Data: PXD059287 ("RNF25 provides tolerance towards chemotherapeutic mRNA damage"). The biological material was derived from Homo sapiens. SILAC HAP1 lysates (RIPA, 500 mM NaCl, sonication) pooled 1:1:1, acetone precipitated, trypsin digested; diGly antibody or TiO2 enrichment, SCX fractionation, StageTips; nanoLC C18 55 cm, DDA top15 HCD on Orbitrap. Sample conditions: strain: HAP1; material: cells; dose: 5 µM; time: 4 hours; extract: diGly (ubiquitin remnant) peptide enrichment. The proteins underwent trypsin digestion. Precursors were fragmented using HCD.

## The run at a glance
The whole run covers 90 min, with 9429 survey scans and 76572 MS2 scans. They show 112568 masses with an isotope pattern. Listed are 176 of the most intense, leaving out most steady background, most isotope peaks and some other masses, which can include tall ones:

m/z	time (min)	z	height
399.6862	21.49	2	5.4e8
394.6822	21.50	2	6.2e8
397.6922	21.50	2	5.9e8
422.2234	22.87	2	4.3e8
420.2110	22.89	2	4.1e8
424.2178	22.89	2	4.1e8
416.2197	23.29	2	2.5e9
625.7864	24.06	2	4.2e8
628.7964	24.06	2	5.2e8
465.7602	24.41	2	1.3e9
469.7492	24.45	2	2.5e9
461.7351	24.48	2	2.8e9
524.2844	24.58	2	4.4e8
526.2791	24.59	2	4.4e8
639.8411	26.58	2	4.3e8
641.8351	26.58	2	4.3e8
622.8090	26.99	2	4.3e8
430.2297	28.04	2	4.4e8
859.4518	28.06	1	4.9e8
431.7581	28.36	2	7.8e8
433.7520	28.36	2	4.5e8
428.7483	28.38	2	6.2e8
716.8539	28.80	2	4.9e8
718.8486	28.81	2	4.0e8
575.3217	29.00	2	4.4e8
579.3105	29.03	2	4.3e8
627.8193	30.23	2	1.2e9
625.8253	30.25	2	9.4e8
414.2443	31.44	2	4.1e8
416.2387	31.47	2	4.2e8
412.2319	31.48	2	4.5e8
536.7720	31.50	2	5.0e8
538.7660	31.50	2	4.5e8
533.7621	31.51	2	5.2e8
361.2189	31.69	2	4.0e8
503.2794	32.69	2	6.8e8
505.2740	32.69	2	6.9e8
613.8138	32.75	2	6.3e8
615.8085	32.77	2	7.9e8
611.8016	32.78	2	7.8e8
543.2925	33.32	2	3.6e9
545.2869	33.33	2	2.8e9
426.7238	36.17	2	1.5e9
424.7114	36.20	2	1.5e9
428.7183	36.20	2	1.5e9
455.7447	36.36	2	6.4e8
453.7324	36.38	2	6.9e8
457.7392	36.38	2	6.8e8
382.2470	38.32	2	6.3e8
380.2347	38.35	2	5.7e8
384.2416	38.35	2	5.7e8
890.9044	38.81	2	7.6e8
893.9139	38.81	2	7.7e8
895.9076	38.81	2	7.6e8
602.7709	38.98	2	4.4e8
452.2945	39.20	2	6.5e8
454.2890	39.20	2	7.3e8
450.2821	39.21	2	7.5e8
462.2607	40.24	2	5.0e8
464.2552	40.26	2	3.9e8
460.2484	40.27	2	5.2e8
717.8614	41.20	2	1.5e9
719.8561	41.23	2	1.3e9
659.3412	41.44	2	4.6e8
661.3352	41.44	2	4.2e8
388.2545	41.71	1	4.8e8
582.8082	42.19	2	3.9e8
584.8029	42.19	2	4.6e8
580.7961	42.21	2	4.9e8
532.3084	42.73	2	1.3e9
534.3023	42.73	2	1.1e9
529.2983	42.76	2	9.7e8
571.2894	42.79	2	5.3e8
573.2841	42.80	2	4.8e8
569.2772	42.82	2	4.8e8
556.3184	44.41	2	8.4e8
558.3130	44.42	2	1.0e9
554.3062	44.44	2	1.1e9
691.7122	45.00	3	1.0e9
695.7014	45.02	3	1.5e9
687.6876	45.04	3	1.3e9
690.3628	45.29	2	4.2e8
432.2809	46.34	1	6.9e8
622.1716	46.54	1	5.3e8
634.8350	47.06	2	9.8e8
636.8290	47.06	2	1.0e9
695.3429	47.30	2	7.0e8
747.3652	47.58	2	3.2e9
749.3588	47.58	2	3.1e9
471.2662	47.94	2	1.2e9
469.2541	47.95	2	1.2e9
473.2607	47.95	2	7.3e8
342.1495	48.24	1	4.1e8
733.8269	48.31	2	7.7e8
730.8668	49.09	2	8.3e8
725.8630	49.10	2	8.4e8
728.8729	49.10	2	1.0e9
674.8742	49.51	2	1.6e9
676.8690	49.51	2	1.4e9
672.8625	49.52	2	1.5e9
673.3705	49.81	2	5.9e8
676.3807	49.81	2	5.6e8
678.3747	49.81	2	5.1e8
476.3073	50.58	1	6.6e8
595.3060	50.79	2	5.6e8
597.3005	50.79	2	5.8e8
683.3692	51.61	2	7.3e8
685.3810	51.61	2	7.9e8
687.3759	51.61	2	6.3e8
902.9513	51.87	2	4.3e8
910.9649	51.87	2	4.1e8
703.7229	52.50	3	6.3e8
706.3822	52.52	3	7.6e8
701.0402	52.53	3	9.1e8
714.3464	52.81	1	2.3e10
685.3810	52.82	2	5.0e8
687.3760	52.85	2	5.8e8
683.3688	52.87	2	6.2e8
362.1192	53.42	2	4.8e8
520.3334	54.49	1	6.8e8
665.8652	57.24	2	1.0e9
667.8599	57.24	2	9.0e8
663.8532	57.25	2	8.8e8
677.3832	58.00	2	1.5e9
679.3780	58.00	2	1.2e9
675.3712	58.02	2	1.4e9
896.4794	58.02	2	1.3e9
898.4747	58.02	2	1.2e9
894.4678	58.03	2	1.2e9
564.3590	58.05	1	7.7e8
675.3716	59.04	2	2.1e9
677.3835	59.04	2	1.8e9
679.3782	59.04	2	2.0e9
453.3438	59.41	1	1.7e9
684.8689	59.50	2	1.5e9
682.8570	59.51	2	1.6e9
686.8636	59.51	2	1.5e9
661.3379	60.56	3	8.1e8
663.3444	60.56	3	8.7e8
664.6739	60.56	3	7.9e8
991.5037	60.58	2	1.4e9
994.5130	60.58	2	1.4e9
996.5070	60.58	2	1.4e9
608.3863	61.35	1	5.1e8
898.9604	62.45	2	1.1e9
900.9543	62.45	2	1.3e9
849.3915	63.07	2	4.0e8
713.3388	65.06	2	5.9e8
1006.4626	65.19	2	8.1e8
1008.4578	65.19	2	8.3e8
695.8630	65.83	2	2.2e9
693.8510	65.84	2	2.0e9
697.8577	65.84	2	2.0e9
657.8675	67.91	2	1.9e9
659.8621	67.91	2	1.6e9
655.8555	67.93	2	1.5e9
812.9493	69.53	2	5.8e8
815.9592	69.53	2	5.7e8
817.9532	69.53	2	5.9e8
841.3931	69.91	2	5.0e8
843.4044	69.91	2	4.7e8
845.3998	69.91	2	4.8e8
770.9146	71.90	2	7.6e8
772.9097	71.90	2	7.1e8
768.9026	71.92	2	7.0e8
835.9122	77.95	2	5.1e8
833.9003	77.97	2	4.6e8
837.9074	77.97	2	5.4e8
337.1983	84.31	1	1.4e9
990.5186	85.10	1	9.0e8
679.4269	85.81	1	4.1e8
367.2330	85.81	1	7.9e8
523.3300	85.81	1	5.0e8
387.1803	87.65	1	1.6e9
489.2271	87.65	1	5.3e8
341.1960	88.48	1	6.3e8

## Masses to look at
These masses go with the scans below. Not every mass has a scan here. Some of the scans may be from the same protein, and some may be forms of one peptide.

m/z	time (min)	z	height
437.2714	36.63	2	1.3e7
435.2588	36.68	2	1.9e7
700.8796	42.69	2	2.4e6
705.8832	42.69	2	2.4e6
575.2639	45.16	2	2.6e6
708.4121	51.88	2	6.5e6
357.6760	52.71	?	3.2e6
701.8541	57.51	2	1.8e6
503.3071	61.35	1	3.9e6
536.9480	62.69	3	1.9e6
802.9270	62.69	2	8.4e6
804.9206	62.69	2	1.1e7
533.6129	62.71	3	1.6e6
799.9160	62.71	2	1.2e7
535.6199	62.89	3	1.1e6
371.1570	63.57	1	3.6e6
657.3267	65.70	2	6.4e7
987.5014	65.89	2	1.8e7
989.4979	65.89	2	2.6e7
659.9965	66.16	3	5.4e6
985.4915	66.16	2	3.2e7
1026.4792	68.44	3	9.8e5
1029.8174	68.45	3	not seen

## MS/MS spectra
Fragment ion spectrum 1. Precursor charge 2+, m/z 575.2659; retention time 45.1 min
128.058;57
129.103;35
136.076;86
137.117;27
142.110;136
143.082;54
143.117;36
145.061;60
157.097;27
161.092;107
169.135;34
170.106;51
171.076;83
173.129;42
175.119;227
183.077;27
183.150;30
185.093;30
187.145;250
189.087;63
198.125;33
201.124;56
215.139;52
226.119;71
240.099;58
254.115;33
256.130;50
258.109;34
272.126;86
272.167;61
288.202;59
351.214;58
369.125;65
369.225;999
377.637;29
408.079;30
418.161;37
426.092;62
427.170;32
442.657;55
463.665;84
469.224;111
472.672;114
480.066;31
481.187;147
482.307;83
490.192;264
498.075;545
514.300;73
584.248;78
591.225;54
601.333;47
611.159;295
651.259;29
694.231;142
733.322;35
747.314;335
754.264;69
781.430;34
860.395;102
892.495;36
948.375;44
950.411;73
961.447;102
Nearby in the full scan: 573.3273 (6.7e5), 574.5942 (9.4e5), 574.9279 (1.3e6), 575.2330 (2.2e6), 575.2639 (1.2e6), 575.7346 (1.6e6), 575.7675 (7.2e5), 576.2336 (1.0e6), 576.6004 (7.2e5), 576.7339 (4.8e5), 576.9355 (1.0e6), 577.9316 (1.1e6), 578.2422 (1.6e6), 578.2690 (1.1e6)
Rank 1: TSTIYDMYR (0.99)
Protein: Exophilin-5 (EXPH5, Q8NEV8)
Matched peaks: 175.12 [y(1)], 469.22 [y(3)], 584.25 [y(4)], 747.31 [y(5)], 860.40 [y(6)], 961.45 [y(7)], 189.09 [b(2)], 171.08 [b(2)-H2O], 272.13 [b(3)-H2O], 161.09 [a(2)], 136.08 [imm(Y)]

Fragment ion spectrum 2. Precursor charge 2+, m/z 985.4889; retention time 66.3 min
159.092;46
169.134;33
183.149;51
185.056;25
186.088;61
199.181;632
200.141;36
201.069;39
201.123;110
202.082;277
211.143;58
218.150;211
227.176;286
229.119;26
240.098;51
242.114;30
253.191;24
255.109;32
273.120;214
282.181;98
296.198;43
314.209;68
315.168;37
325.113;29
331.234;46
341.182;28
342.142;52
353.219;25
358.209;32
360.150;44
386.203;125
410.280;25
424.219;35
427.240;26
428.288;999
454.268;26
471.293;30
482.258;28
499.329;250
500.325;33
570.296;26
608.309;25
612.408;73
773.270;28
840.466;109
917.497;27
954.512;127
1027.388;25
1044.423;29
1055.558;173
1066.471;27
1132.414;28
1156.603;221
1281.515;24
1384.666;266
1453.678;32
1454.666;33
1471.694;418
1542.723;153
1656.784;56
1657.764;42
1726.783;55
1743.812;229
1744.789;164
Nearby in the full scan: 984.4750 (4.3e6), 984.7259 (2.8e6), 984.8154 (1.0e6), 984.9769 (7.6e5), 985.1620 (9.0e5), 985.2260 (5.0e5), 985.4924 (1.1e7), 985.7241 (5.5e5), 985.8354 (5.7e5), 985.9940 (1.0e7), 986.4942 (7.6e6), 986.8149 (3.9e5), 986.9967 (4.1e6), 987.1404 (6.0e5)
Rank 1: IISNASC[+125.0477]TTNC[+125.0477]LAPLAK (0.90)
Protein: Glyceraldehyde-3-phosphate dehydrogenase (GAPDH, P04406)
Matched peaks: 218.15 [y(2)], 331.23 [y(3)], 428.29 [y(4)], 499.33 [y(5)], 612.41 [y(6)], 840.47 [y(7)], 954.51 [y(8)], 1055.56 [y(9)], 1156.60 [y(10)], 1384.67 [y(11)], 1471.69 [y(12)], 1656.78 [y(14)], 1743.81 [y(15)], 227.18 [b(2)], 314.21 [b(3)], 200.14 [y(2)-H2O], 201.12 [y(2)-NH3], 410.28 [y(4)-H2O], 570.30 [y(10)-NH3++], 1453.68 [y(12)-H2O], 1454.67 [y(12)-NH3], 1726.78 [y(15)-NH3], 296.20 [b(3)-H2O], 482.26 [b(5)-NH3], 199.18 [a(2)], 183.15 [internal PL-CO], 186.09 [internal NA], 202.08 [internal SN], 211.14 [internal PL], 255.11 [internal SNA-H2O], 273.12 [internal SNA], 282.18 [internal LAP], 315.17 [internal ISN], 353.22 [internal APLA], 360.15 [internal SNAS], 386.20 [internal ISNA]

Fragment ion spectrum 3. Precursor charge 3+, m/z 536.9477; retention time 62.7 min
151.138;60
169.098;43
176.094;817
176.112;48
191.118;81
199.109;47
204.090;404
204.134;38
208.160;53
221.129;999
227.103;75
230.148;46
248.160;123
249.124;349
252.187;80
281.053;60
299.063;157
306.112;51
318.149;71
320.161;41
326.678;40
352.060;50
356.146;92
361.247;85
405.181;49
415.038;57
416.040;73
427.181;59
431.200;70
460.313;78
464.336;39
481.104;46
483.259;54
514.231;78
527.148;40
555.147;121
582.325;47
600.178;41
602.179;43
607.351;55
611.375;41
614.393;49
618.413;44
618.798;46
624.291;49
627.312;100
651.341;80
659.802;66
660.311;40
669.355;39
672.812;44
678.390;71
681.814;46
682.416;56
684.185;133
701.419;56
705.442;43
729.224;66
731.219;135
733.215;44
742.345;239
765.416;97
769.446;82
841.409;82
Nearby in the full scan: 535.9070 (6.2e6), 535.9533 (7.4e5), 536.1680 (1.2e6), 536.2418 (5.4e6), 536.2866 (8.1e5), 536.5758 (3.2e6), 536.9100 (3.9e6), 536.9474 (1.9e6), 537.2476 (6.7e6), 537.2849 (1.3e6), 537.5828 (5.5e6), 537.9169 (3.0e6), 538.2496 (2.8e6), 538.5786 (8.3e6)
Rank 1: VPTANVSVVDLTC[+125.0477]R[+10.0083] (0.85); else none of these (0.15)
Protein: Glyceraldehyde-3-phosphate dehydrogenase (GAPDH, P04406)
Matched peaks: 514.23 [y(3)], 627.31 [y(4)], 742.35 [y(5)], 841.41 [y(6)], 483.26 [b(5)], 582.33 [b(6)], 669.36 [b(7)], 651.34 [b(7)-H2O]

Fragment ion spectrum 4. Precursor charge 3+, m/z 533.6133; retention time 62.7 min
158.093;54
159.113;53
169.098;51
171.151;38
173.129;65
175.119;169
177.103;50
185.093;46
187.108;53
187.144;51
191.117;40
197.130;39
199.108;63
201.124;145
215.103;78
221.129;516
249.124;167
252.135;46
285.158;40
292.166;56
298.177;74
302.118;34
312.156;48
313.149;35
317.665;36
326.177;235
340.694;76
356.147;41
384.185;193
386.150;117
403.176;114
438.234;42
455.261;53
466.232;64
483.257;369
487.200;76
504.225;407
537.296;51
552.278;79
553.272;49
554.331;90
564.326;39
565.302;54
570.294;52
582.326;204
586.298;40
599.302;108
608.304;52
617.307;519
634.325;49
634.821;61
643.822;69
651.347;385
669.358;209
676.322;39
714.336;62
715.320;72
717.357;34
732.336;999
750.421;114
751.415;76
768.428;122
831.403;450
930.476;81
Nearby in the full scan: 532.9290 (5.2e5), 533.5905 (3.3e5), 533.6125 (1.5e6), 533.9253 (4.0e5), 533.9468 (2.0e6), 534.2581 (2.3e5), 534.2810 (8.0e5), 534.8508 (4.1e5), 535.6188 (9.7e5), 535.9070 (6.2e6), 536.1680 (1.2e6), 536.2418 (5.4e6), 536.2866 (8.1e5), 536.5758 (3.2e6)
Relative to scan 3, this peptide measures about 10.00 Da lighter. The peaks in common include scan 3's b(5), b(6) and b(7). Shifted by that mass: scan 3's y(3) to 504.23, y(4) to 617.31, y(5) to 732.34, y(6) to 831.40.
Rank 1: VPTANVSVVDLTC[+125.0477]R (0.90)
Protein: Glyceraldehyde-3-phosphate dehydrogenase (GAPDH, P04406)
Matched peaks: 175.12 [y(1)], 403.18 [y(2)], 504.23 [y(3)], 617.31 [y(4)], 732.34 [y(5)], 831.40 [y(6)], 930.48 [y(7)], 197.13 [b(2)], 298.18 [b(3)], 483.26 [b(5)], 582.33 [b(6)], 669.36 [b(7)], 768.43 [b(8)], 158.09 [y(1)-NH3], 386.15 [y(2)-NH3], 487.20 [y(3)-NH3], 599.30 [y(4)-H2O], 466.23 [b(5)-NH3], 565.30 [b(6)-NH3], 651.35 [b(7)-H2O], 750.42 [b(8)-H2O], 455.26 [a(5)], 554.33 [a(6)], 159.11 [internal VS-CO], 169.10 [internal VS-H2O], 187.11 [internal VS], 199.11 [internal PT], 215.10 [internal VD], 285.16 [internal ANV], 384.19 [internal PTAN], 570.29 [internal PTANVS]

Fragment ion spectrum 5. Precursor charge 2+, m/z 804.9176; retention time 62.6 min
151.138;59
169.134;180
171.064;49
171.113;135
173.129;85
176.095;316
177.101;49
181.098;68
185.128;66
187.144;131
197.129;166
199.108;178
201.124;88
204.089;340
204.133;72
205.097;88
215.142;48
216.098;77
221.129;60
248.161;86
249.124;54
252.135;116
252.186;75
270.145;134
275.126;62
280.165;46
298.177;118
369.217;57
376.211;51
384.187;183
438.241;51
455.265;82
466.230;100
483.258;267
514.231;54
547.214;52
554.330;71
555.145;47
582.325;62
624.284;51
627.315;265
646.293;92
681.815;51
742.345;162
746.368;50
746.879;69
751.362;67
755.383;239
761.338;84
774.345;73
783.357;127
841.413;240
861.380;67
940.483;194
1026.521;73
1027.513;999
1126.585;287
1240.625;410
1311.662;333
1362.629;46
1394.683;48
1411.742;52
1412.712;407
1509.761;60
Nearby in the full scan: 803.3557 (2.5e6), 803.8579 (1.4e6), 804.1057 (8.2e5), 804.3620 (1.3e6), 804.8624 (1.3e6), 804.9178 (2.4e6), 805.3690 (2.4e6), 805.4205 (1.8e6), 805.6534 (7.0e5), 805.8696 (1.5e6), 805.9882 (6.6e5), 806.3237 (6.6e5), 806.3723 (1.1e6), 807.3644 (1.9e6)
The same neutral mass as scan 3, in a different charge state and at about the same time. Recurring here: that scan's b(5), b(6), y(3), y(4), y(5) and y(6).
Rank 1: VPTANVSVVDLTC[+125.0477]R[+10.0083] (0.90)
Protein: Glyceraldehyde-3-phosphate dehydrogenase (GAPDH, P04406)
Matched peaks: 185.13 [y(1)], 514.23 [y(3)], 627.32 [y(4)], 742.35 [y(5)], 841.41 [y(6)], 940.48 [y(7)], 1027.51 [y(8)], 1126.59 [y(9)], 1240.63 [y(10)], 1311.66 [y(11)], 1412.71 [y(12)], 1509.76 [y(13)], 755.38 [y(13)++], 197.13 [b(2)], 298.18 [b(3)], 369.22 [b(4)], 483.26 [b(5)], 582.33 [b(6)], 746.88 [y(13)-NH3++], 280.17 [b(3)-H2O], 466.23 [b(5)-NH3], 169.13 [a(2)], 455.27 [a(5)], 554.33 [a(6)], 171.11 [internal PT-CO], 181.10 [internal PT-H2O], 187.14 [internal LT-CO], 199.11 [internal PT], 215.14 [internal LT], 252.14 [internal PTA-H2O], 270.15 [internal PTA], 384.19 [internal PTAN]

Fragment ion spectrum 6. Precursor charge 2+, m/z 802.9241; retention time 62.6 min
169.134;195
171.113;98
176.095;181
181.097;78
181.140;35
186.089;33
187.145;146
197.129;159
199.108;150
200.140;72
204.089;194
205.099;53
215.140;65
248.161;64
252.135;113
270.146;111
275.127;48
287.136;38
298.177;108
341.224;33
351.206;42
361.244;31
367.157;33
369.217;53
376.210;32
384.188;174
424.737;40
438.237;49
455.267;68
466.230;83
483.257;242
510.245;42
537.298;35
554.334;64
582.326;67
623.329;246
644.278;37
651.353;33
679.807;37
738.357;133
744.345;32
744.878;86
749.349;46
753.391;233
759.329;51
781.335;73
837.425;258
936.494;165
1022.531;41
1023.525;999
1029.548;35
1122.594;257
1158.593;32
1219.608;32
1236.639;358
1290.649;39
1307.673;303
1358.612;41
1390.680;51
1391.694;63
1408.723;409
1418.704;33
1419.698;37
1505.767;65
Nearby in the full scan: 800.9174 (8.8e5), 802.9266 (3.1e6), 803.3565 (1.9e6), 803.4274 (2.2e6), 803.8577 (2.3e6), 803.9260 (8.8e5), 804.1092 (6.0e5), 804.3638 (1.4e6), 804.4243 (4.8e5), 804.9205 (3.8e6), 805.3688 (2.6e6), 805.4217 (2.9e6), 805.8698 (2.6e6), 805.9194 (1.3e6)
Relative to scan 4, this peptide measures about 6.02 Da heavier. Recurring here: that scan's b(2), b(3), b(5) and b(6). Shifted by that mass: scan 4's y(1) to 181.14, y(3) to 510.25, y(4) to 623.33, y(5) to 738.36, y(6) to 837.43.
Rank 1: VPTANVSVVDLTC[+125.0477]R[+6.0201] (0.90)
Protein: Glyceraldehyde-3-phosphate dehydrogenase (GAPDH, P04406)
Matched peaks: 181.14 [y(1)], 510.25 [y(3)], 623.33 [y(4)], 738.36 [y(5)], 837.43 [y(6)], 936.49 [y(7)], 1023.53 [y(8)], 1122.59 [y(9)], 1236.64 [y(10)], 1307.67 [y(11)], 1408.72 [y(12)], 1505.77 [y(13)], 753.39 [y(13)++], 197.13 [b(2)], 298.18 [b(3)], 369.22 [b(4)], 483.26 [b(5)], 582.33 [b(6)], 1219.61 [y(10)-NH3], 1290.65 [y(11)-NH3], 1391.69 [y(12)-NH3], 744.88 [y(13)-NH3++], 351.21 [b(4)-H2O], 466.23 [b(5)-NH3], 651.35 [b(7)-H2O], 169.13 [a(2)], 554.33 [a(6)], 171.11 [internal PT-CO], 181.10 [internal PT-H2O], 186.09 [internal AN], 187.15 [internal LT-CO], 199.11 [internal PT], 215.14 [internal LT], 252.14 [internal PTA-H2O], 270.15 [internal PTA], 287.14 [internal TAN], 384.19 [internal PTAN]

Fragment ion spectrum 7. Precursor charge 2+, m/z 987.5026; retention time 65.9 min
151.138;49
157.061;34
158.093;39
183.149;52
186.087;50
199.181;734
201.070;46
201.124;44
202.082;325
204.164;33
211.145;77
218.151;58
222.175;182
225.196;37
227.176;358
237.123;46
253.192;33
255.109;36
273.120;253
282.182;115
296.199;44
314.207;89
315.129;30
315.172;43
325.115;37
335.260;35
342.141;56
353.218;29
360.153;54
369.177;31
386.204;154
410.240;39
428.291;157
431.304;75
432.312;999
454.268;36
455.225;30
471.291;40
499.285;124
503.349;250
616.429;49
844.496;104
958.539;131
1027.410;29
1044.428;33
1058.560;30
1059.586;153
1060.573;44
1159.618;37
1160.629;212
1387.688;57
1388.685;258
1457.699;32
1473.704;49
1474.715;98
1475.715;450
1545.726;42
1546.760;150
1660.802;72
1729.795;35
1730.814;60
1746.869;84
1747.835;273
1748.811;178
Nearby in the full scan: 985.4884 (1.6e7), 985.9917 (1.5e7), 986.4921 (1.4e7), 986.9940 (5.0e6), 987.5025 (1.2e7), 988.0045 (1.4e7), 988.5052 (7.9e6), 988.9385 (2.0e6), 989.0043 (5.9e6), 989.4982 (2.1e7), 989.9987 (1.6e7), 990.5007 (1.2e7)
Relative to scan 2, this peptide measures about 4.03 Da heavier. Recurring here: scan 2's b(2) and b(3). Shifted by that mass: scan 2's y(2) to 222.18, y(3) to 335.26, y(4) to 432.31, y(5) to 503.35, y(6) to 616.43.
Rank 1: IISNASC[+125.0477]TTNC[+125.0477]LAPLAK[+4.0251] (0.90)
Protein: Glyceraldehyde-3-phosphate dehydrogenase (GAPDH, P04406)
Matched peaks: 151.14 [y(1)], 222.18 [y(2)], 335.26 [y(3)], 432.31 [y(4)], 503.35 [y(5)], 616.43 [y(6)], 844.50 [y(7)], 958.54 [y(8)], 1059.59 [y(9)], 1160.63 [y(10)], 1388.69 [y(11)], 1475.72 [y(12)], 1546.76 [y(13)], 1660.80 [y(14)], 1747.84 [y(15)], 227.18 [b(2)], 314.21 [b(3)], 499.29 [b(5)], 204.16 [y(2)-H2O], 1457.70 [y(12)-H2O], 1729.80 [y(15)-H2O], 1730.81 [y(15)-NH3], 296.20 [b(3)-H2O], 410.24 [b(4)-H2O], 199.18 [a(2)], 471.29 [a(5)], 158.09 [internal NA-CO], 183.15 [internal PL-CO], 186.09 [internal NA], 201.12 [internal IS], 202.08 [internal SN], 211.15 [internal PL], 255.11 [internal SNA-H2O], 273.12 [internal SNA], 282.18 [internal LAP], 353.22 [internal APLA], 360.15 [internal SNAS], 386.20 [internal ISNA]

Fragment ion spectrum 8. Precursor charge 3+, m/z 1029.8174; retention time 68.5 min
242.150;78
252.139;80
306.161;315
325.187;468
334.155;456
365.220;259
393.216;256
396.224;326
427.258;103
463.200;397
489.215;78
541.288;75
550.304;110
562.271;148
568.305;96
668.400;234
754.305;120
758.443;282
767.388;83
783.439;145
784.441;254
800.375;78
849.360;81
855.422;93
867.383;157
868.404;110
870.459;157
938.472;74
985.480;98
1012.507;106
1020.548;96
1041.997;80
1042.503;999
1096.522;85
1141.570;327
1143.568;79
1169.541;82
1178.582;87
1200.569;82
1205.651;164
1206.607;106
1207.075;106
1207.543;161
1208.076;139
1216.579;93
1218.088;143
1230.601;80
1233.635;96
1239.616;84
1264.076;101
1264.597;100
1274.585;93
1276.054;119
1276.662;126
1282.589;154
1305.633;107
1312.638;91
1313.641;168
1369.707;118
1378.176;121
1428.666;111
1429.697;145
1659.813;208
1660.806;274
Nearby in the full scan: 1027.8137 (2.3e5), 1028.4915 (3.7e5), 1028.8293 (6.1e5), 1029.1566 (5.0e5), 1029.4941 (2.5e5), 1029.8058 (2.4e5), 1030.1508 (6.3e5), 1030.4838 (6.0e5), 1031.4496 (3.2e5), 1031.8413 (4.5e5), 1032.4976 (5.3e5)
Rank 1: FWEVISDEHGIDPSGNYVGDSDLQLER[Label:13C(6)15N(4)] (0.90)
Protein: Tubulin beta-3 chain (TUBB3, Q13509)
Matched peaks: 427.26 [y(3)], 668.40 [y(5)], 783.44 [y(6)], 870.46 [y(7)], 985.48 [y(8)], 1042.50 [y(9)], 1141.57 [y(10)], 1659.81 [y(15)], 334.16 [b(2)], 463.20 [b(3)], 562.27 [b(4)], 1313.64 [b(11)], 1428.67 [b(12)], 306.16 [a(2)], 1660.81 [y(15) iso1]

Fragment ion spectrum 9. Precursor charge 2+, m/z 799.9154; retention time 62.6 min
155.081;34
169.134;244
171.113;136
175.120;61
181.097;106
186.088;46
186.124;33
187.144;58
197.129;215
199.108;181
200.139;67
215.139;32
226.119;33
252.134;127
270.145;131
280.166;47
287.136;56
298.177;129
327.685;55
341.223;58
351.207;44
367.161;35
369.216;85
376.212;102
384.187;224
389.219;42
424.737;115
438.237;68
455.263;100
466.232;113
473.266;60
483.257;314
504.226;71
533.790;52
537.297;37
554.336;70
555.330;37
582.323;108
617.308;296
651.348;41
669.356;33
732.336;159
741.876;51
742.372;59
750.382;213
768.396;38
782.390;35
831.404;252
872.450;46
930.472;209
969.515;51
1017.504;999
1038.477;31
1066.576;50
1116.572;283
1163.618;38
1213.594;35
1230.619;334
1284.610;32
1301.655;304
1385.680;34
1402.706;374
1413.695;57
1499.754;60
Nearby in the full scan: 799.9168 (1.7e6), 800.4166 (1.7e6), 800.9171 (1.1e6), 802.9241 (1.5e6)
The same neutral mass as scan 4, in a different charge state and at about the same time. The peaks in common include that scan's b(6), b(7), y(1), y(3), y(4), y(5), y(6) and y(7).
Rank 1: VPTANVSVVDLTC[+125.0477]R (0.90)
Protein: Glyceraldehyde-3-phosphate dehydrogenase (GAPDH, P04406)
Matched peaks: 175.12 [y(1)], 504.23 [y(3)], 617.31 [y(4)], 732.34 [y(5)], 831.40 [y(6)], 930.47 [y(7)], 1017.50 [y(8)], 1116.57 [y(9)], 1230.62 [y(10)], 1301.66 [y(11)], 1402.71 [y(12)], 1499.75 [y(13)], 750.38 [y(13)++], 197.13 [b(2)], 298.18 [b(3)], 369.22 [b(4)], 483.26 [b(5)], 582.32 [b(6)], 669.36 [b(7)], 1213.59 [y(10)-NH3], 1385.68 [y(12)-NH3], 280.17 [b(3)-H2O], 351.21 [b(4)-H2O], 466.23 [b(5)-NH3], 651.35 [b(7)-H2O], 169.13 [a(2)], 455.26 [a(5)], 171.11 [internal PT-CO], 181.10 [internal PT-H2O], 186.09 [internal AN], 187.14 [internal LT-CO], 199.11 [internal PT], 215.14 [internal LT], 252.13 [internal PTA-H2O], 270.15 [internal PTA], 287.14 [internal TAN], 384.19 [internal PTAN]

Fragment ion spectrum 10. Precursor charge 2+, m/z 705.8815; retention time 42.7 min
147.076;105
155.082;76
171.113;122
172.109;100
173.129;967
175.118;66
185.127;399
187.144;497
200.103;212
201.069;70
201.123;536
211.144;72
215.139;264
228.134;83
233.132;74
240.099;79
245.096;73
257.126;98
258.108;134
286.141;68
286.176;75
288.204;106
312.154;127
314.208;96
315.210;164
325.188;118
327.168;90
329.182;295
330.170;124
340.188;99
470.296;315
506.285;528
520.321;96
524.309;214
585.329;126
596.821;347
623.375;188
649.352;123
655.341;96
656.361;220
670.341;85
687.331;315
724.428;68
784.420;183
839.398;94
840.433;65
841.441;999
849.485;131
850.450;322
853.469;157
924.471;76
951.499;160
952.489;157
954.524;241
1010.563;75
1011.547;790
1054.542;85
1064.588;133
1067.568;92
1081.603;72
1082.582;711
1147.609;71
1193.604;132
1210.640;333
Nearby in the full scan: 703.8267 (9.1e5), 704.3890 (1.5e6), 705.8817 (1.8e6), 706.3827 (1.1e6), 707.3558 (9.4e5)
Rank 1: TVQAGLGQADALTR[Label:13C(6)15N(4)] (0.99)
Protein: tRNA (guanosine(18)-2'-O)-methyltransferase TARBP1 (TARBP1, Q13395)
Matched peaks: 185.13 [y(1)], 286.18 [y(2)], 470.30 [y(4)], 585.33 [y(5)], 656.36 [y(6)], 784.42 [y(7)], 841.44 [y(8)], 954.52 [y(9)], 1011.55 [y(10)], 1082.58 [y(11)], 1210.64 [y(12)], 201.12 [b(2)], 329.18 [b(3)], 596.82 [y(12)-H2O++], 312.15 [b(3)-NH3], 173.13 [a(2)], 171.11 [internal GL], 172.11 [internal QA-CO], 187.14 [internal LT-CO], 200.10 [internal QA], 215.14 [internal LT], 228.13 [internal VQ], 257.13 [internal QAG], 258.11 [internal ADA]

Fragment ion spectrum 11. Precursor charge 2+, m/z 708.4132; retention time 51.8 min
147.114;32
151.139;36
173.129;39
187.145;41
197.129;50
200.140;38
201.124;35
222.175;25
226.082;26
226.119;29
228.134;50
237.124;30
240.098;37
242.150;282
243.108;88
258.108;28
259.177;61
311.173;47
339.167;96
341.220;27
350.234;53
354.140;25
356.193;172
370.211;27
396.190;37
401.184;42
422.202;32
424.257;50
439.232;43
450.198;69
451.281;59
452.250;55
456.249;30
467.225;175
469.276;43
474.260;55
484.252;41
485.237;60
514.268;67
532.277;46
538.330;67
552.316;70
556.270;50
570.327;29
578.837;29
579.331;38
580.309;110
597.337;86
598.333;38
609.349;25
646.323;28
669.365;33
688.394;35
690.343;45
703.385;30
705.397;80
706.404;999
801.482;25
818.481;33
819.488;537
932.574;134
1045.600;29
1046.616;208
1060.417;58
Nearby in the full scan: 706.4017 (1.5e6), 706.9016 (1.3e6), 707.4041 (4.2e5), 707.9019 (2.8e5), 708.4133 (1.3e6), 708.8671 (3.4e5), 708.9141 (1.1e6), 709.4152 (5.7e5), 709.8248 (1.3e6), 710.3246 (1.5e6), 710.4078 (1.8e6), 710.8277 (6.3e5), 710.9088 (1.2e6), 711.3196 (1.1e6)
Rank 1: GALQNIIPASTGAAK[Label:2H(4)] (0.99)
Protein: Glyceraldehyde-3-phosphate dehydrogenase (GAPDH, P04406)
Matched peaks: 151.14 [y(1)], 222.18 [y(2)], 350.23 [y(4)], 451.28 [y(5)], 609.35 [y(7)], 706.40 [y(8)], 819.49 [y(9)], 932.57 [y(10)], 1046.62 [y(11)], 242.15 [b(3)], 370.21 [b(4)], 484.25 [b(5)], 597.34 [b(6)], 688.39 [y(8)-H2O], 801.48 [y(9)-H2O], 578.84 [y(12)-H2O++], 467.23 [b(5)-NH3], 579.33 [b(6)-H2O], 580.31 [b(6)-NH3], 200.14 [internal NI-CO], 228.13 [internal NI], 243.11 [internal QN], 341.22 [internal NII], 356.19 [internal LQN], 469.28 [internal LQNI], 485.24 [internal PASTGA]

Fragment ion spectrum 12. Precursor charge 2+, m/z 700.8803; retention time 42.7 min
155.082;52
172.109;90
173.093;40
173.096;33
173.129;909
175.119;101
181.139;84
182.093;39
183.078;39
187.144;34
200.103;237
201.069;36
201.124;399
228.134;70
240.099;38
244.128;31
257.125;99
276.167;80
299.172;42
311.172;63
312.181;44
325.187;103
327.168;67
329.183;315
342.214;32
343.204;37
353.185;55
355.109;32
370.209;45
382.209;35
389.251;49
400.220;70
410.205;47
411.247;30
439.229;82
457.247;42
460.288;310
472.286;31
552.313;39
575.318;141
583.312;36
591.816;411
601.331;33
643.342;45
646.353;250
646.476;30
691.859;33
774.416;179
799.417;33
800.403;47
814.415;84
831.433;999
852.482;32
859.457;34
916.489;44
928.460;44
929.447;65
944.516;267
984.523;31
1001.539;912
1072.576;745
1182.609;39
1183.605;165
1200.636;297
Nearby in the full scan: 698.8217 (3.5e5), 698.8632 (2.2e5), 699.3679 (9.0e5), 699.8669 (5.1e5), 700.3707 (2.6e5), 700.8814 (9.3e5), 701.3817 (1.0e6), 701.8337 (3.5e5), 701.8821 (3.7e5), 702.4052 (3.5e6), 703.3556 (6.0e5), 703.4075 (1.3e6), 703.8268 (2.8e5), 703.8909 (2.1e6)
Compared with scan 10, the neutral mass is about 10.00 Da lighter. Recurring here: scan 10's b(2) and b(3). Shifted by that mass: that scan's y(1) to 175.12, y(2) to 276.17, y(4) to 460.29, y(5) to 575.32, y(6) to 646.35.
Rank 1: TVQAGLGQADALTR (0.99)
Protein: tRNA (guanosine(18)-2'-O)-methyltransferase TARBP1 (TARBP1, Q13395)
Matched peaks: 175.12 [y(1)], 276.17 [y(2)], 389.25 [y(3)], 460.29 [y(4)], 575.32 [y(5)], 646.35 [y(6)], 774.42 [y(7)], 831.43 [y(8)], 944.52 [y(9)], 1001.54 [y(10)], 1072.58 [y(11)], 1200.64 [y(12)], 201.12 [b(2)], 329.18 [b(3)], 400.22 [b(4)], 1183.61 [y(12)-NH3], 591.82 [y(12)-H2O++], 311.17 [b(3)-H2O], 382.21 [b(4)-H2O], 439.23 [b(5)-H2O], 552.31 [b(6)-H2O], 173.13 [a(2)], 172.11 [internal QA-CO], 200.10 [internal QA], 228.13 [internal VQ], 257.13 [internal QAG], 299.17 [internal VQA], 370.21 [internal QAGL]

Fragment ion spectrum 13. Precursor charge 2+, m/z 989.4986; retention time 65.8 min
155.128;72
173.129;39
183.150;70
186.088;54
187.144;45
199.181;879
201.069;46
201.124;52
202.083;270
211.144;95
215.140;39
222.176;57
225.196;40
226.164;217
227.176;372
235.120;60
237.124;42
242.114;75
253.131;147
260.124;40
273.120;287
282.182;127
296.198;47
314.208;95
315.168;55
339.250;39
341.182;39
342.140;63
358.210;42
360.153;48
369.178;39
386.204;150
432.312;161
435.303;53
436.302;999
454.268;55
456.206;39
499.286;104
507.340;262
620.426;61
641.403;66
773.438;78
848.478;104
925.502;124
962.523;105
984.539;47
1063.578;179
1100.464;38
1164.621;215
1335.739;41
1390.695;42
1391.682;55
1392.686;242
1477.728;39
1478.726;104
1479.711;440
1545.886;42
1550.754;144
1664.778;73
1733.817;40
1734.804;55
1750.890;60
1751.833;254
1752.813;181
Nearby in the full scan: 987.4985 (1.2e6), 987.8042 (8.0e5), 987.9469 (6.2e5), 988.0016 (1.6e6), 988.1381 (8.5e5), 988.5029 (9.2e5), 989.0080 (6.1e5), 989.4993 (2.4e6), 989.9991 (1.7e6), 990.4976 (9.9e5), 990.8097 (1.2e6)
Relative to scan 2, the neutral mass is about 8.02 Da heavier. Recurring here: that scan's b(2) and b(3). Shifted by that mass: scan 2's y(2) to 226.16, y(3) to 339.25, y(4) to 436.30, y(5) to 507.34, y(6) to 620.43.
Rank 1: IISNASC[+125.0477]TTNC[+125.0477]LAPLAK[+8.0142] (0.90)
Protein: Glyceraldehyde-3-phosphate dehydrogenase (GAPDH, P04406)
Matched peaks: 155.13 [y(1)], 226.16 [y(2)], 339.25 [y(3)], 436.30 [y(4)], 507.34 [y(5)], 620.43 [y(6)], 848.48 [y(7)], 962.52 [y(8)], 1063.58 [y(9)], 1164.62 [y(10)], 1392.69 [y(11)], 1479.71 [y(12)], 1550.75 [y(13)], 1664.78 [y(14)], 1751.83 [y(15)], 227.18 [b(2)], 314.21 [b(3)], 499.29 [b(5)], 1752.81 [b(15)], 1733.82 [y(15)-H2O], 296.20 [b(3)-H2O], 1734.80 [b(15)-H2O], 199.18 [a(2)], 173.13 [internal IS-CO], 183.15 [internal PL-CO], 186.09 [internal NA], 201.12 [internal IS], 202.08 [internal SN], 211.14 [internal PL], 273.12 [internal SNA], 282.18 [internal LAP], 315.17 [internal ISN], 360.15 [internal SNAS], 386.20 [internal ISNA]

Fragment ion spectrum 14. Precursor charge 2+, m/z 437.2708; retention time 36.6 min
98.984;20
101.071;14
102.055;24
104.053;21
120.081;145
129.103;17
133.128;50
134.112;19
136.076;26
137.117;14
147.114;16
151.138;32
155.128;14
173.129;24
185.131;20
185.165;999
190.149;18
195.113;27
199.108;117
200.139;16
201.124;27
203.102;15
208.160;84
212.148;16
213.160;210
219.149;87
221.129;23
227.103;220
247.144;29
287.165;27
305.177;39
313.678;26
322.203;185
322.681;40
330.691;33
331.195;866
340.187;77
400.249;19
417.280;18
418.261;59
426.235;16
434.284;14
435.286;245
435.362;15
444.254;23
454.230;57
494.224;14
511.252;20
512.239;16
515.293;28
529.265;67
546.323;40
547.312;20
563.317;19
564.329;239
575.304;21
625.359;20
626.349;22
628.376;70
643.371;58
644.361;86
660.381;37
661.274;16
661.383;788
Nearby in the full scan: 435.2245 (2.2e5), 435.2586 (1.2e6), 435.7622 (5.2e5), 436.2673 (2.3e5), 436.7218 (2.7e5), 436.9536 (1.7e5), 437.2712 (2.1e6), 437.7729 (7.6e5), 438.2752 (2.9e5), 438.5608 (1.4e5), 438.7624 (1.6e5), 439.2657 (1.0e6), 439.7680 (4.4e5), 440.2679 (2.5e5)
Rank 1: VIPELNGK[Label:2H(4)] (0.99)
Protein: Glyceraldehyde-3-phosphate dehydrogenase (GAPDH, P04406)
Matched peaks: 151.14 [y(1)], 208.16 [y(2)], 322.20 [y(3)], 435.29 [y(4)], 564.33 [y(5)], 661.38 [y(6)], 331.20 [y(6)++], 213.16 [b(2)], 133.13 [y(1)-H2O], 134.11 [y(1)-NH3], 190.15 [y(2)-H2O], 305.18 [y(3)-NH3], 417.28 [y(4)-H2O], 418.26 [y(4)-NH3], 546.32 [y(5)-H2O], 643.37 [y(6)-H2O], 644.36 [y(6)-NH3], 322.68 [y(6)-NH3++], 185.17 [a(2)], 199.11 [internal PE-CO], 227.10 [internal PE], 340.19 [internal IPE], 454.23 [internal PELN], 511.25 [internal PELNG], 102.06 [imm(E)]

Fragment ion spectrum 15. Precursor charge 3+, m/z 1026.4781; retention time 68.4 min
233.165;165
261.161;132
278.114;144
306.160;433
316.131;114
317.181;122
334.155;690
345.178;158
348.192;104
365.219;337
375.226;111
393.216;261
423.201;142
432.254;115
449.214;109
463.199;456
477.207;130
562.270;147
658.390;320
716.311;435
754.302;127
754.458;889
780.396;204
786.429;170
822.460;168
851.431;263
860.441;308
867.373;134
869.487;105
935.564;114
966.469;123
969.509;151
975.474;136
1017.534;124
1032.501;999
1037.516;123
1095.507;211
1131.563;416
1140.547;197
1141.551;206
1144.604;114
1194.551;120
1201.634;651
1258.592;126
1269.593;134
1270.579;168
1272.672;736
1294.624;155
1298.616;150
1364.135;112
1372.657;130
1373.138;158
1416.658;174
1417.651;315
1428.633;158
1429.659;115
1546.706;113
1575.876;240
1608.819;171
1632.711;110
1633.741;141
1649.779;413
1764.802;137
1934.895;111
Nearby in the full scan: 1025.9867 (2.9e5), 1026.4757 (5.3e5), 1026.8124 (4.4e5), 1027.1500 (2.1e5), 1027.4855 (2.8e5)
Relative to scan 8, this peptide measures about 10.02 Da lighter. The peaks in common include scan 8's b(2), b(3) and b(4). Moved by the same mass: that scan's y(5) to 658.39, y(7) to 860.44, y(8) to 975.47, y(9) to 1032.50, y(10) to 1131.56.
Rank 1: FWEVISDEHGIDPSGNYVGDSDLQLER (0.90)
Protein: Tubulin beta-3 chain (TUBB3, Q13509)
Matched peaks: 658.39 [y(5)], 860.44 [y(7)], 975.47 [y(8)], 1032.50 [y(9)], 1131.56 [y(10)], 1294.62 [y(11)], 1649.78 [y(15)], 1764.80 [y(16)], 1934.90 [y(18)], 1258.59 [y(23)++], 1372.66 [y(25)++], 334.16 [b(2)], 463.20 [b(3)], 562.27 [b(4)], 1428.63 [b(12)], 1364.14 [y(25)-NH3++], 306.16 [a(2)], 423.20 [internal HGID]

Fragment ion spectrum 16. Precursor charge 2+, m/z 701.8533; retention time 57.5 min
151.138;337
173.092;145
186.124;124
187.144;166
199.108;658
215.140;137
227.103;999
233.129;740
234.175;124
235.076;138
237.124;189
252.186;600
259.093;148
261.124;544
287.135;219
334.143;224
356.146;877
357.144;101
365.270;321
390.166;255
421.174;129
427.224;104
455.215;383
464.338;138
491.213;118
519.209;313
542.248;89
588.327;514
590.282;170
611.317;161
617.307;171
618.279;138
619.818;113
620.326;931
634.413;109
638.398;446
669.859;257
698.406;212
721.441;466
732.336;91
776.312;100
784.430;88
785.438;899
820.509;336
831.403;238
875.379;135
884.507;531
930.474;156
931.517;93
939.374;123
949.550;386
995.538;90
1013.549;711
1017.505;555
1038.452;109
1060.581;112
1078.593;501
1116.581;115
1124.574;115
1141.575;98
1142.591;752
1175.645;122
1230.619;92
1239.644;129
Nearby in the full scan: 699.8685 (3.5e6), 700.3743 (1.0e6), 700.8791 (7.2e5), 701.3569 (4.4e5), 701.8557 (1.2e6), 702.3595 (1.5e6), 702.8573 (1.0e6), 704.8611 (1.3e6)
Relative to scan 9, the neutral mass is about 196.12 Da lighter. Recurring here: scan 9's y(4), y(5), y(6), y(7), y(8), y(9) and y(10). Moved by the same mass: scan 9's b(4) to 173.09 (b(2) here), b(5) to 287.14 (b(3) here).
Rank 1: TANVSVVDLTC[+125.0477]R (0.90)
Protein: Glyceraldehyde-3-phosphate dehydrogenase (GAPDH, P04406)
Matched peaks: 617.31 [y(4)], 732.34 [y(5)], 831.40 [y(6)], 930.47 [y(7)], 1017.51 [y(8)], 1116.58 [y(9)], 1230.62 [y(10)], 173.09 [b(2)], 287.14 [b(3)]

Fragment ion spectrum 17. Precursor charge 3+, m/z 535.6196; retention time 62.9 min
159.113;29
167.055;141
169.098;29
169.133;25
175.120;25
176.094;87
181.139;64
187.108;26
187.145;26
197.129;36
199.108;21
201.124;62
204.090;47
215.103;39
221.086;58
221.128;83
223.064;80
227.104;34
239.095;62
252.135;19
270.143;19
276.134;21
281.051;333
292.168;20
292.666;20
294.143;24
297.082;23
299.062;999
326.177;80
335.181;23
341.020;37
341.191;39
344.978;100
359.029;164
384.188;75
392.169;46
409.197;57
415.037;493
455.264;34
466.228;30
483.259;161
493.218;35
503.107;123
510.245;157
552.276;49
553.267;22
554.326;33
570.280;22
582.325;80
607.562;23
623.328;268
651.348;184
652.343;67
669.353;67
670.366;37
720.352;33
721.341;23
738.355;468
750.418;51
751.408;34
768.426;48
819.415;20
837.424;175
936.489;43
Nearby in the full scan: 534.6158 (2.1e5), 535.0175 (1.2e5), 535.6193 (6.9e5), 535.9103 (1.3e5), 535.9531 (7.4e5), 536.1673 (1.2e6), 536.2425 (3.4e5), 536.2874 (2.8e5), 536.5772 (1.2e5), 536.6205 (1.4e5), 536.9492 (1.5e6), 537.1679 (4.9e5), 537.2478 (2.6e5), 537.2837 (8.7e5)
Same neutral mass as scan 6, in a different charge state and at about the same time. Recurring here: that scan's b(5), b(6), y(1), y(3), y(4), y(5), y(6) and y(7).
Rank 1: VPTANVSVVDLTC[+125.0477]R[+6.0201] (0.90)
Protein: Glyceraldehyde-3-phosphate dehydrogenase (GAPDH, P04406)
Matched peaks: 181.14 [y(1)], 409.20 [y(2)], 510.25 [y(3)], 623.33 [y(4)], 738.36 [y(5)], 837.42 [y(6)], 936.49 [y(7)], 197.13 [b(2)], 483.26 [b(5)], 582.33 [b(6)], 669.35 [b(7)], 768.43 [b(8)], 392.17 [y(2)-NH3], 493.22 [y(3)-NH3], 819.42 [y(6)-H2O], 466.23 [b(5)-NH3], 651.35 [b(7)-H2O], 750.42 [b(8)-H2O], 169.13 [a(2)], 455.26 [a(5)], 554.33 [a(6)], 252.14 [internal PTA-H2O], 270.14 [internal PTA], 384.19 [internal PTAN]

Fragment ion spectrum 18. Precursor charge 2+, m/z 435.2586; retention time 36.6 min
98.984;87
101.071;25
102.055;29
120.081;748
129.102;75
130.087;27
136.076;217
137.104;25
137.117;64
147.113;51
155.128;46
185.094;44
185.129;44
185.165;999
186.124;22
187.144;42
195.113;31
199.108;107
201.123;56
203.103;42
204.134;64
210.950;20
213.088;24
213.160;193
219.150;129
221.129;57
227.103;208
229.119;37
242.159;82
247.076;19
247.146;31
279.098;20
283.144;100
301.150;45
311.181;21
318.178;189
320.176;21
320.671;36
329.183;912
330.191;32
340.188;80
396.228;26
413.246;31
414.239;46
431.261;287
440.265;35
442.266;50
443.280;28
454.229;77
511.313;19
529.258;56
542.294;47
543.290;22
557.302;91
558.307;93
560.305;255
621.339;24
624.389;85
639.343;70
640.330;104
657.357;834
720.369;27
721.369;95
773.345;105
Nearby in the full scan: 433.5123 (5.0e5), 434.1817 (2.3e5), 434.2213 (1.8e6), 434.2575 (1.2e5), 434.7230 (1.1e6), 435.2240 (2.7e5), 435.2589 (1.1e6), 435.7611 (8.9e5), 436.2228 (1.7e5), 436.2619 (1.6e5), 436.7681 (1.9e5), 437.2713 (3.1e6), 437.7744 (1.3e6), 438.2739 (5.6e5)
Compared with scan 14, this peptide measures about 4.02 Da lighter. The peaks in common include that scan's b(2). Shifted by that mass: that scan's y(1) to 147.11, y(2) to 204.13, y(3) to 318.18, y(4) to 431.26, y(5) to 560.31.
Rank 1: VIPELNGK (0.99)
Protein: Glyceraldehyde-3-phosphate dehydrogenase (GAPDH, P04406)
Matched peaks: 147.11 [y(1)], 204.13 [y(2)], 318.18 [y(3)], 431.26 [y(4)], 560.31 [y(5)], 657.36 [y(6)], 329.18 [y(6)++], 213.16 [b(2)], 129.10 [y(1)-H2O], 130.09 [y(1)-NH3], 186.12 [y(2)-H2O], 301.15 [y(3)-NH3], 414.24 [y(4)-NH3], 542.29 [y(5)-H2O], 639.34 [y(6)-H2O], 640.33 [y(6)-NH3], 320.18 [y(6)-H2O++], 320.67 [y(6)-NH3++], 185.17 [a(2)], 199.11 [internal PE-CO], 227.10 [internal PE], 340.19 [internal IPE], 454.23 [internal PELN], 102.06 [imm(E)]

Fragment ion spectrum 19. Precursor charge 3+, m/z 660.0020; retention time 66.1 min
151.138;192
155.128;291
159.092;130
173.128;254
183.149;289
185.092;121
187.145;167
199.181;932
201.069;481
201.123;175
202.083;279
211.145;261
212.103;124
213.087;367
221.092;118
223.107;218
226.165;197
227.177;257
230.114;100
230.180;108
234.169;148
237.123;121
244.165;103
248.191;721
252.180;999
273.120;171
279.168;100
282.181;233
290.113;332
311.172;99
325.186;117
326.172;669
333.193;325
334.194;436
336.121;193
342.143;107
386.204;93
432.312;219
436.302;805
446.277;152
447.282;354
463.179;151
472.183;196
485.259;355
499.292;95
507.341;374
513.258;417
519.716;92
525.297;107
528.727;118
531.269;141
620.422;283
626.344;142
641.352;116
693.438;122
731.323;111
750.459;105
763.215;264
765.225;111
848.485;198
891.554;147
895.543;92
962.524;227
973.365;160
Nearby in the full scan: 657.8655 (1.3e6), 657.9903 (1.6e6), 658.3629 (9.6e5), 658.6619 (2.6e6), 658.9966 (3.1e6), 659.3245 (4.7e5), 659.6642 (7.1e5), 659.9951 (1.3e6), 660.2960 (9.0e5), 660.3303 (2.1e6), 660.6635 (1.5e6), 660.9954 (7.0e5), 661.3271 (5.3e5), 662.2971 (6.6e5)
The same neutral mass as scan 13, in a different charge state and at about the same time. Shared peaks include that scan's b(5), y(1), y(2), y(4), y(5), y(6), y(7) and y(8).
Rank 1: IISNASC[+125.0477]TTNC[+125.0477]LAPLAK[+8.0142] (0.90)
Protein: Glyceraldehyde-3-phosphate dehydrogenase (GAPDH, P04406)
Matched peaks: 155.13 [y(1)], 226.17 [y(2)], 436.30 [y(4)], 507.34 [y(5)], 620.42 [y(6)], 848.49 [y(7)], 962.52 [y(8)], 227.18 [b(2)], 499.29 [b(5)], 199.18 [a(2)], 273.12 [internal SNA], 282.18 [internal LAP], 386.20 [internal ISNA]

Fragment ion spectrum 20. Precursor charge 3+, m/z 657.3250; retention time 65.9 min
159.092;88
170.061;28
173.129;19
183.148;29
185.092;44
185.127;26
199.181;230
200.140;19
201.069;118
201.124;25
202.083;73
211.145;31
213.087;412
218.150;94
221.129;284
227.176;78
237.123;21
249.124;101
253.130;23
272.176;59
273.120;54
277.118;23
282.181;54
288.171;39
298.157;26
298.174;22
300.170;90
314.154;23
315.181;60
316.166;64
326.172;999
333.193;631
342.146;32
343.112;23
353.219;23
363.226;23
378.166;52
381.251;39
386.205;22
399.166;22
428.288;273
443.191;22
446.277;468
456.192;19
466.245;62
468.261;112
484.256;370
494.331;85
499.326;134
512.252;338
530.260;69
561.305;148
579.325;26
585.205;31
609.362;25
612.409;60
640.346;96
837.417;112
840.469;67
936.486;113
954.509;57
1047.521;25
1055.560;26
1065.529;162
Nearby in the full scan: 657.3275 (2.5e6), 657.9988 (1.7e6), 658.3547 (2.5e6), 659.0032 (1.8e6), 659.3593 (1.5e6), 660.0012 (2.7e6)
The same neutral mass as scan 2, at another charge and at about the same time. Shared peaks include scan 2's b(2), y(2), y(4), y(5), y(6), y(7), y(8) and y(9).
Rank 1: IISNASC[+125.0477]TTNC[+125.0477]LAPLAK (0.90)
Protein: Glyceraldehyde-3-phosphate dehydrogenase (GAPDH, P04406)
Matched peaks: 218.15 [y(2)], 428.29 [y(4)], 499.33 [y(5)], 612.41 [y(6)], 840.47 [y(7)], 954.51 [y(8)], 1055.56 [y(9)], 227.18 [b(2)], 200.14 [y(2)-H2O], 201.12 [y(2)-NH3], 199.18 [a(2)]

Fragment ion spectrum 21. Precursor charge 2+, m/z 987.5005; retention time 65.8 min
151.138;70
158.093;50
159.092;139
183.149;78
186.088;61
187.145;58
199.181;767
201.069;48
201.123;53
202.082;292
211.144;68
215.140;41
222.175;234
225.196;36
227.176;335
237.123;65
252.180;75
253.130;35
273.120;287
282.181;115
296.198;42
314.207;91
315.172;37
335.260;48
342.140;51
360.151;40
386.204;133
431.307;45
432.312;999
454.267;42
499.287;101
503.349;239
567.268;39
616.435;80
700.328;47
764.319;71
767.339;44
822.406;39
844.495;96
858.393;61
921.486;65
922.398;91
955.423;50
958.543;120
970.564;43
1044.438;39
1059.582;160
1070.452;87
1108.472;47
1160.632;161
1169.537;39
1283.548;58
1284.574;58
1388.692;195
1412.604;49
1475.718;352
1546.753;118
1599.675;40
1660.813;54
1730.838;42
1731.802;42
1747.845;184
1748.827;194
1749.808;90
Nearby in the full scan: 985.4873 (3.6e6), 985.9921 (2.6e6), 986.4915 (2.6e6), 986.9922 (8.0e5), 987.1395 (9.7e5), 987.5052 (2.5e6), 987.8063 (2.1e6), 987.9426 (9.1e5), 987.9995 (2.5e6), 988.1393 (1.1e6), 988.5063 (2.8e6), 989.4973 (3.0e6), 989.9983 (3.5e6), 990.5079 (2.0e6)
Same precursor as scan 7 and at about the same time. The peaks in common include that scan's y(8), y(9), y(10), y(11), y(12), y(13), y(14) and y(15).
Rank 1: IISNASC[+125.0477]TTNC[+125.0477]LAPLAK[+4.0251] (0.90)
Protein: Glyceraldehyde-3-phosphate dehydrogenase (GAPDH, P04406)
Matched peaks: 151.14 [y(1)], 222.18 [y(2)], 335.26 [y(3)], 432.31 [y(4)], 503.35 [y(5)], 616.44 [y(6)], 844.50 [y(7)], 958.54 [y(8)], 1059.58 [y(9)], 1160.63 [y(10)], 1388.69 [y(11)], 1475.72 [y(12)], 1546.75 [y(13)], 1660.81 [y(14)], 1747.85 [y(15)], 227.18 [b(2)], 314.21 [b(3)], 499.29 [b(5)], 296.20 [b(3)-H2O], 199.18 [a(2)], 158.09 [internal NA-CO], 183.15 [internal PL-CO], 186.09 [internal NA], 201.12 [internal IS], 202.08 [internal SN], 211.14 [internal PL], 273.12 [internal SNA], 282.18 [internal LAP], 360.15 [internal SNAS], 386.20 [internal ISNA]

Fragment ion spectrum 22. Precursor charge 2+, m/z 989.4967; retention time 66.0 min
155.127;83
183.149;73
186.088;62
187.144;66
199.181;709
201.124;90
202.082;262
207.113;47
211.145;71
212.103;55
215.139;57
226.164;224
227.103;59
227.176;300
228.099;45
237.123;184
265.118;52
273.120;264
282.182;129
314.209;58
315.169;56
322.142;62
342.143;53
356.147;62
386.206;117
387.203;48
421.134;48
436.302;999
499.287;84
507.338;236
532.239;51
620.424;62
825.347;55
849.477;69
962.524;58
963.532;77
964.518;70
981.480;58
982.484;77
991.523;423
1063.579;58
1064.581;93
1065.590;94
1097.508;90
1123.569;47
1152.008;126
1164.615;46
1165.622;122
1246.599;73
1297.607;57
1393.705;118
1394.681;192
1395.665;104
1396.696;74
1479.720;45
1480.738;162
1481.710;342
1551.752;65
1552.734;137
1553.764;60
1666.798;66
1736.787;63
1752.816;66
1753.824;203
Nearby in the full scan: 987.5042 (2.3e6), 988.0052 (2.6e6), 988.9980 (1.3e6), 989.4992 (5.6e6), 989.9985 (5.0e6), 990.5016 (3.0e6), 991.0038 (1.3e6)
Same precursor as scan 13 and at about the same time. The peaks in common include that scan's y(2), y(4), y(5), y(6), y(8), y(9), y(10) and y(12).
Rank 1: IISNASC[+125.0477]TTNC[+125.0477]LAPLAK[+8.0142] (0.90)
Protein: Glyceraldehyde-3-phosphate dehydrogenase (GAPDH, P04406)
Matched peaks: 155.13 [y(1)], 226.16 [y(2)], 436.30 [y(4)], 507.34 [y(5)], 620.42 [y(6)], 962.52 [y(8)], 1063.58 [y(9)], 1164.62 [y(10)], 1479.72 [y(12)], 227.18 [b(2)], 314.21 [b(3)], 499.29 [b(5)], 199.18 [a(2)], 273.12 [internal SNA], 282.18 [internal LAP], 315.17 [internal ISN], 386.21 [internal ISNA]

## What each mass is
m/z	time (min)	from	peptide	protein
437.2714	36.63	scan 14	VIPELNGK[Label:2H(4)]	GAPDH
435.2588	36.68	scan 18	VIPELNGK	GAPDH
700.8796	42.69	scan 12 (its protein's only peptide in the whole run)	TVQAGLGQADALTR	TARBP1 (rests on one peptide)
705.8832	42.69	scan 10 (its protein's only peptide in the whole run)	TVQAGLGQADALTR[Label:13C(6)15N(4)]	TARBP1 (rests on one peptide)
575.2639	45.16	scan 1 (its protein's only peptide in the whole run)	TSTIYDMYR	EXPH5 (rests on one peptide)
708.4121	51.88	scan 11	GALQNIIPASTGAAK[Label:2H(4)]	GAPDH
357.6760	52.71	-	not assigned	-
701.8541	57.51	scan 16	TANVSVVDLTC[+125.0477]R	GAPDH
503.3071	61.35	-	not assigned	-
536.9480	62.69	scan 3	VPTANVSVVDLTC[+125.0477]R[+10.0083]	GAPDH
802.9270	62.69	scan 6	VPTANVSVVDLTC[+125.0477]R[+6.0201]	GAPDH
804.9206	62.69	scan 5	VPTANVSVVDLTC[+125.0477]R[+10.0083]	GAPDH
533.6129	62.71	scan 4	VPTANVSVVDLTC[+125.0477]R	GAPDH
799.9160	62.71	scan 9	VPTANVSVVDLTC[+125.0477]R	GAPDH
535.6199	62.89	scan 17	VPTANVSVVDLTC[+125.0477]R[+6.0201]	GAPDH
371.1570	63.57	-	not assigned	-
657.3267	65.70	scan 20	IISNASC[+125.0477]TTNC[+125.0477]LAPLAK	GAPDH
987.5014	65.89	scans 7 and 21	IISNASC[+125.0477]TTNC[+125.0477]LAPLAK[+4.0251]	GAPDH
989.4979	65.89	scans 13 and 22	IISNASC[+125.0477]TTNC[+125.0477]LAPLAK[+8.0142]	GAPDH
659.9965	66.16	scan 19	IISNASC[+125.0477]TTNC[+125.0477]LAPLAK[+8.0142]	GAPDH
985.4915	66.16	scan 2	IISNASC[+125.0477]TTNC[+125.0477]LAPLAK	GAPDH
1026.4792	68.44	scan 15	FWEVISDEHGIDPSGNYVGDSDLQLER	TUBB3
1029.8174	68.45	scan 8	FWEVISDEHGIDPSGNYVGDSDLQLER[Label:13C(6)15N(4)]	TUBB3

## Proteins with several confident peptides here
- Scans 2, 3, 4, 5, 6, 7, 9, 11, 13, 14, 16, 17, 18, 19, 20, 21 and 22: 5 peptides of Glyceraldehyde-3-phosphate dehydrogenase (GAPDH, P04406). These scans cover residues 146-162, 201-215, 220-227 and 235-248 of its 335 residues.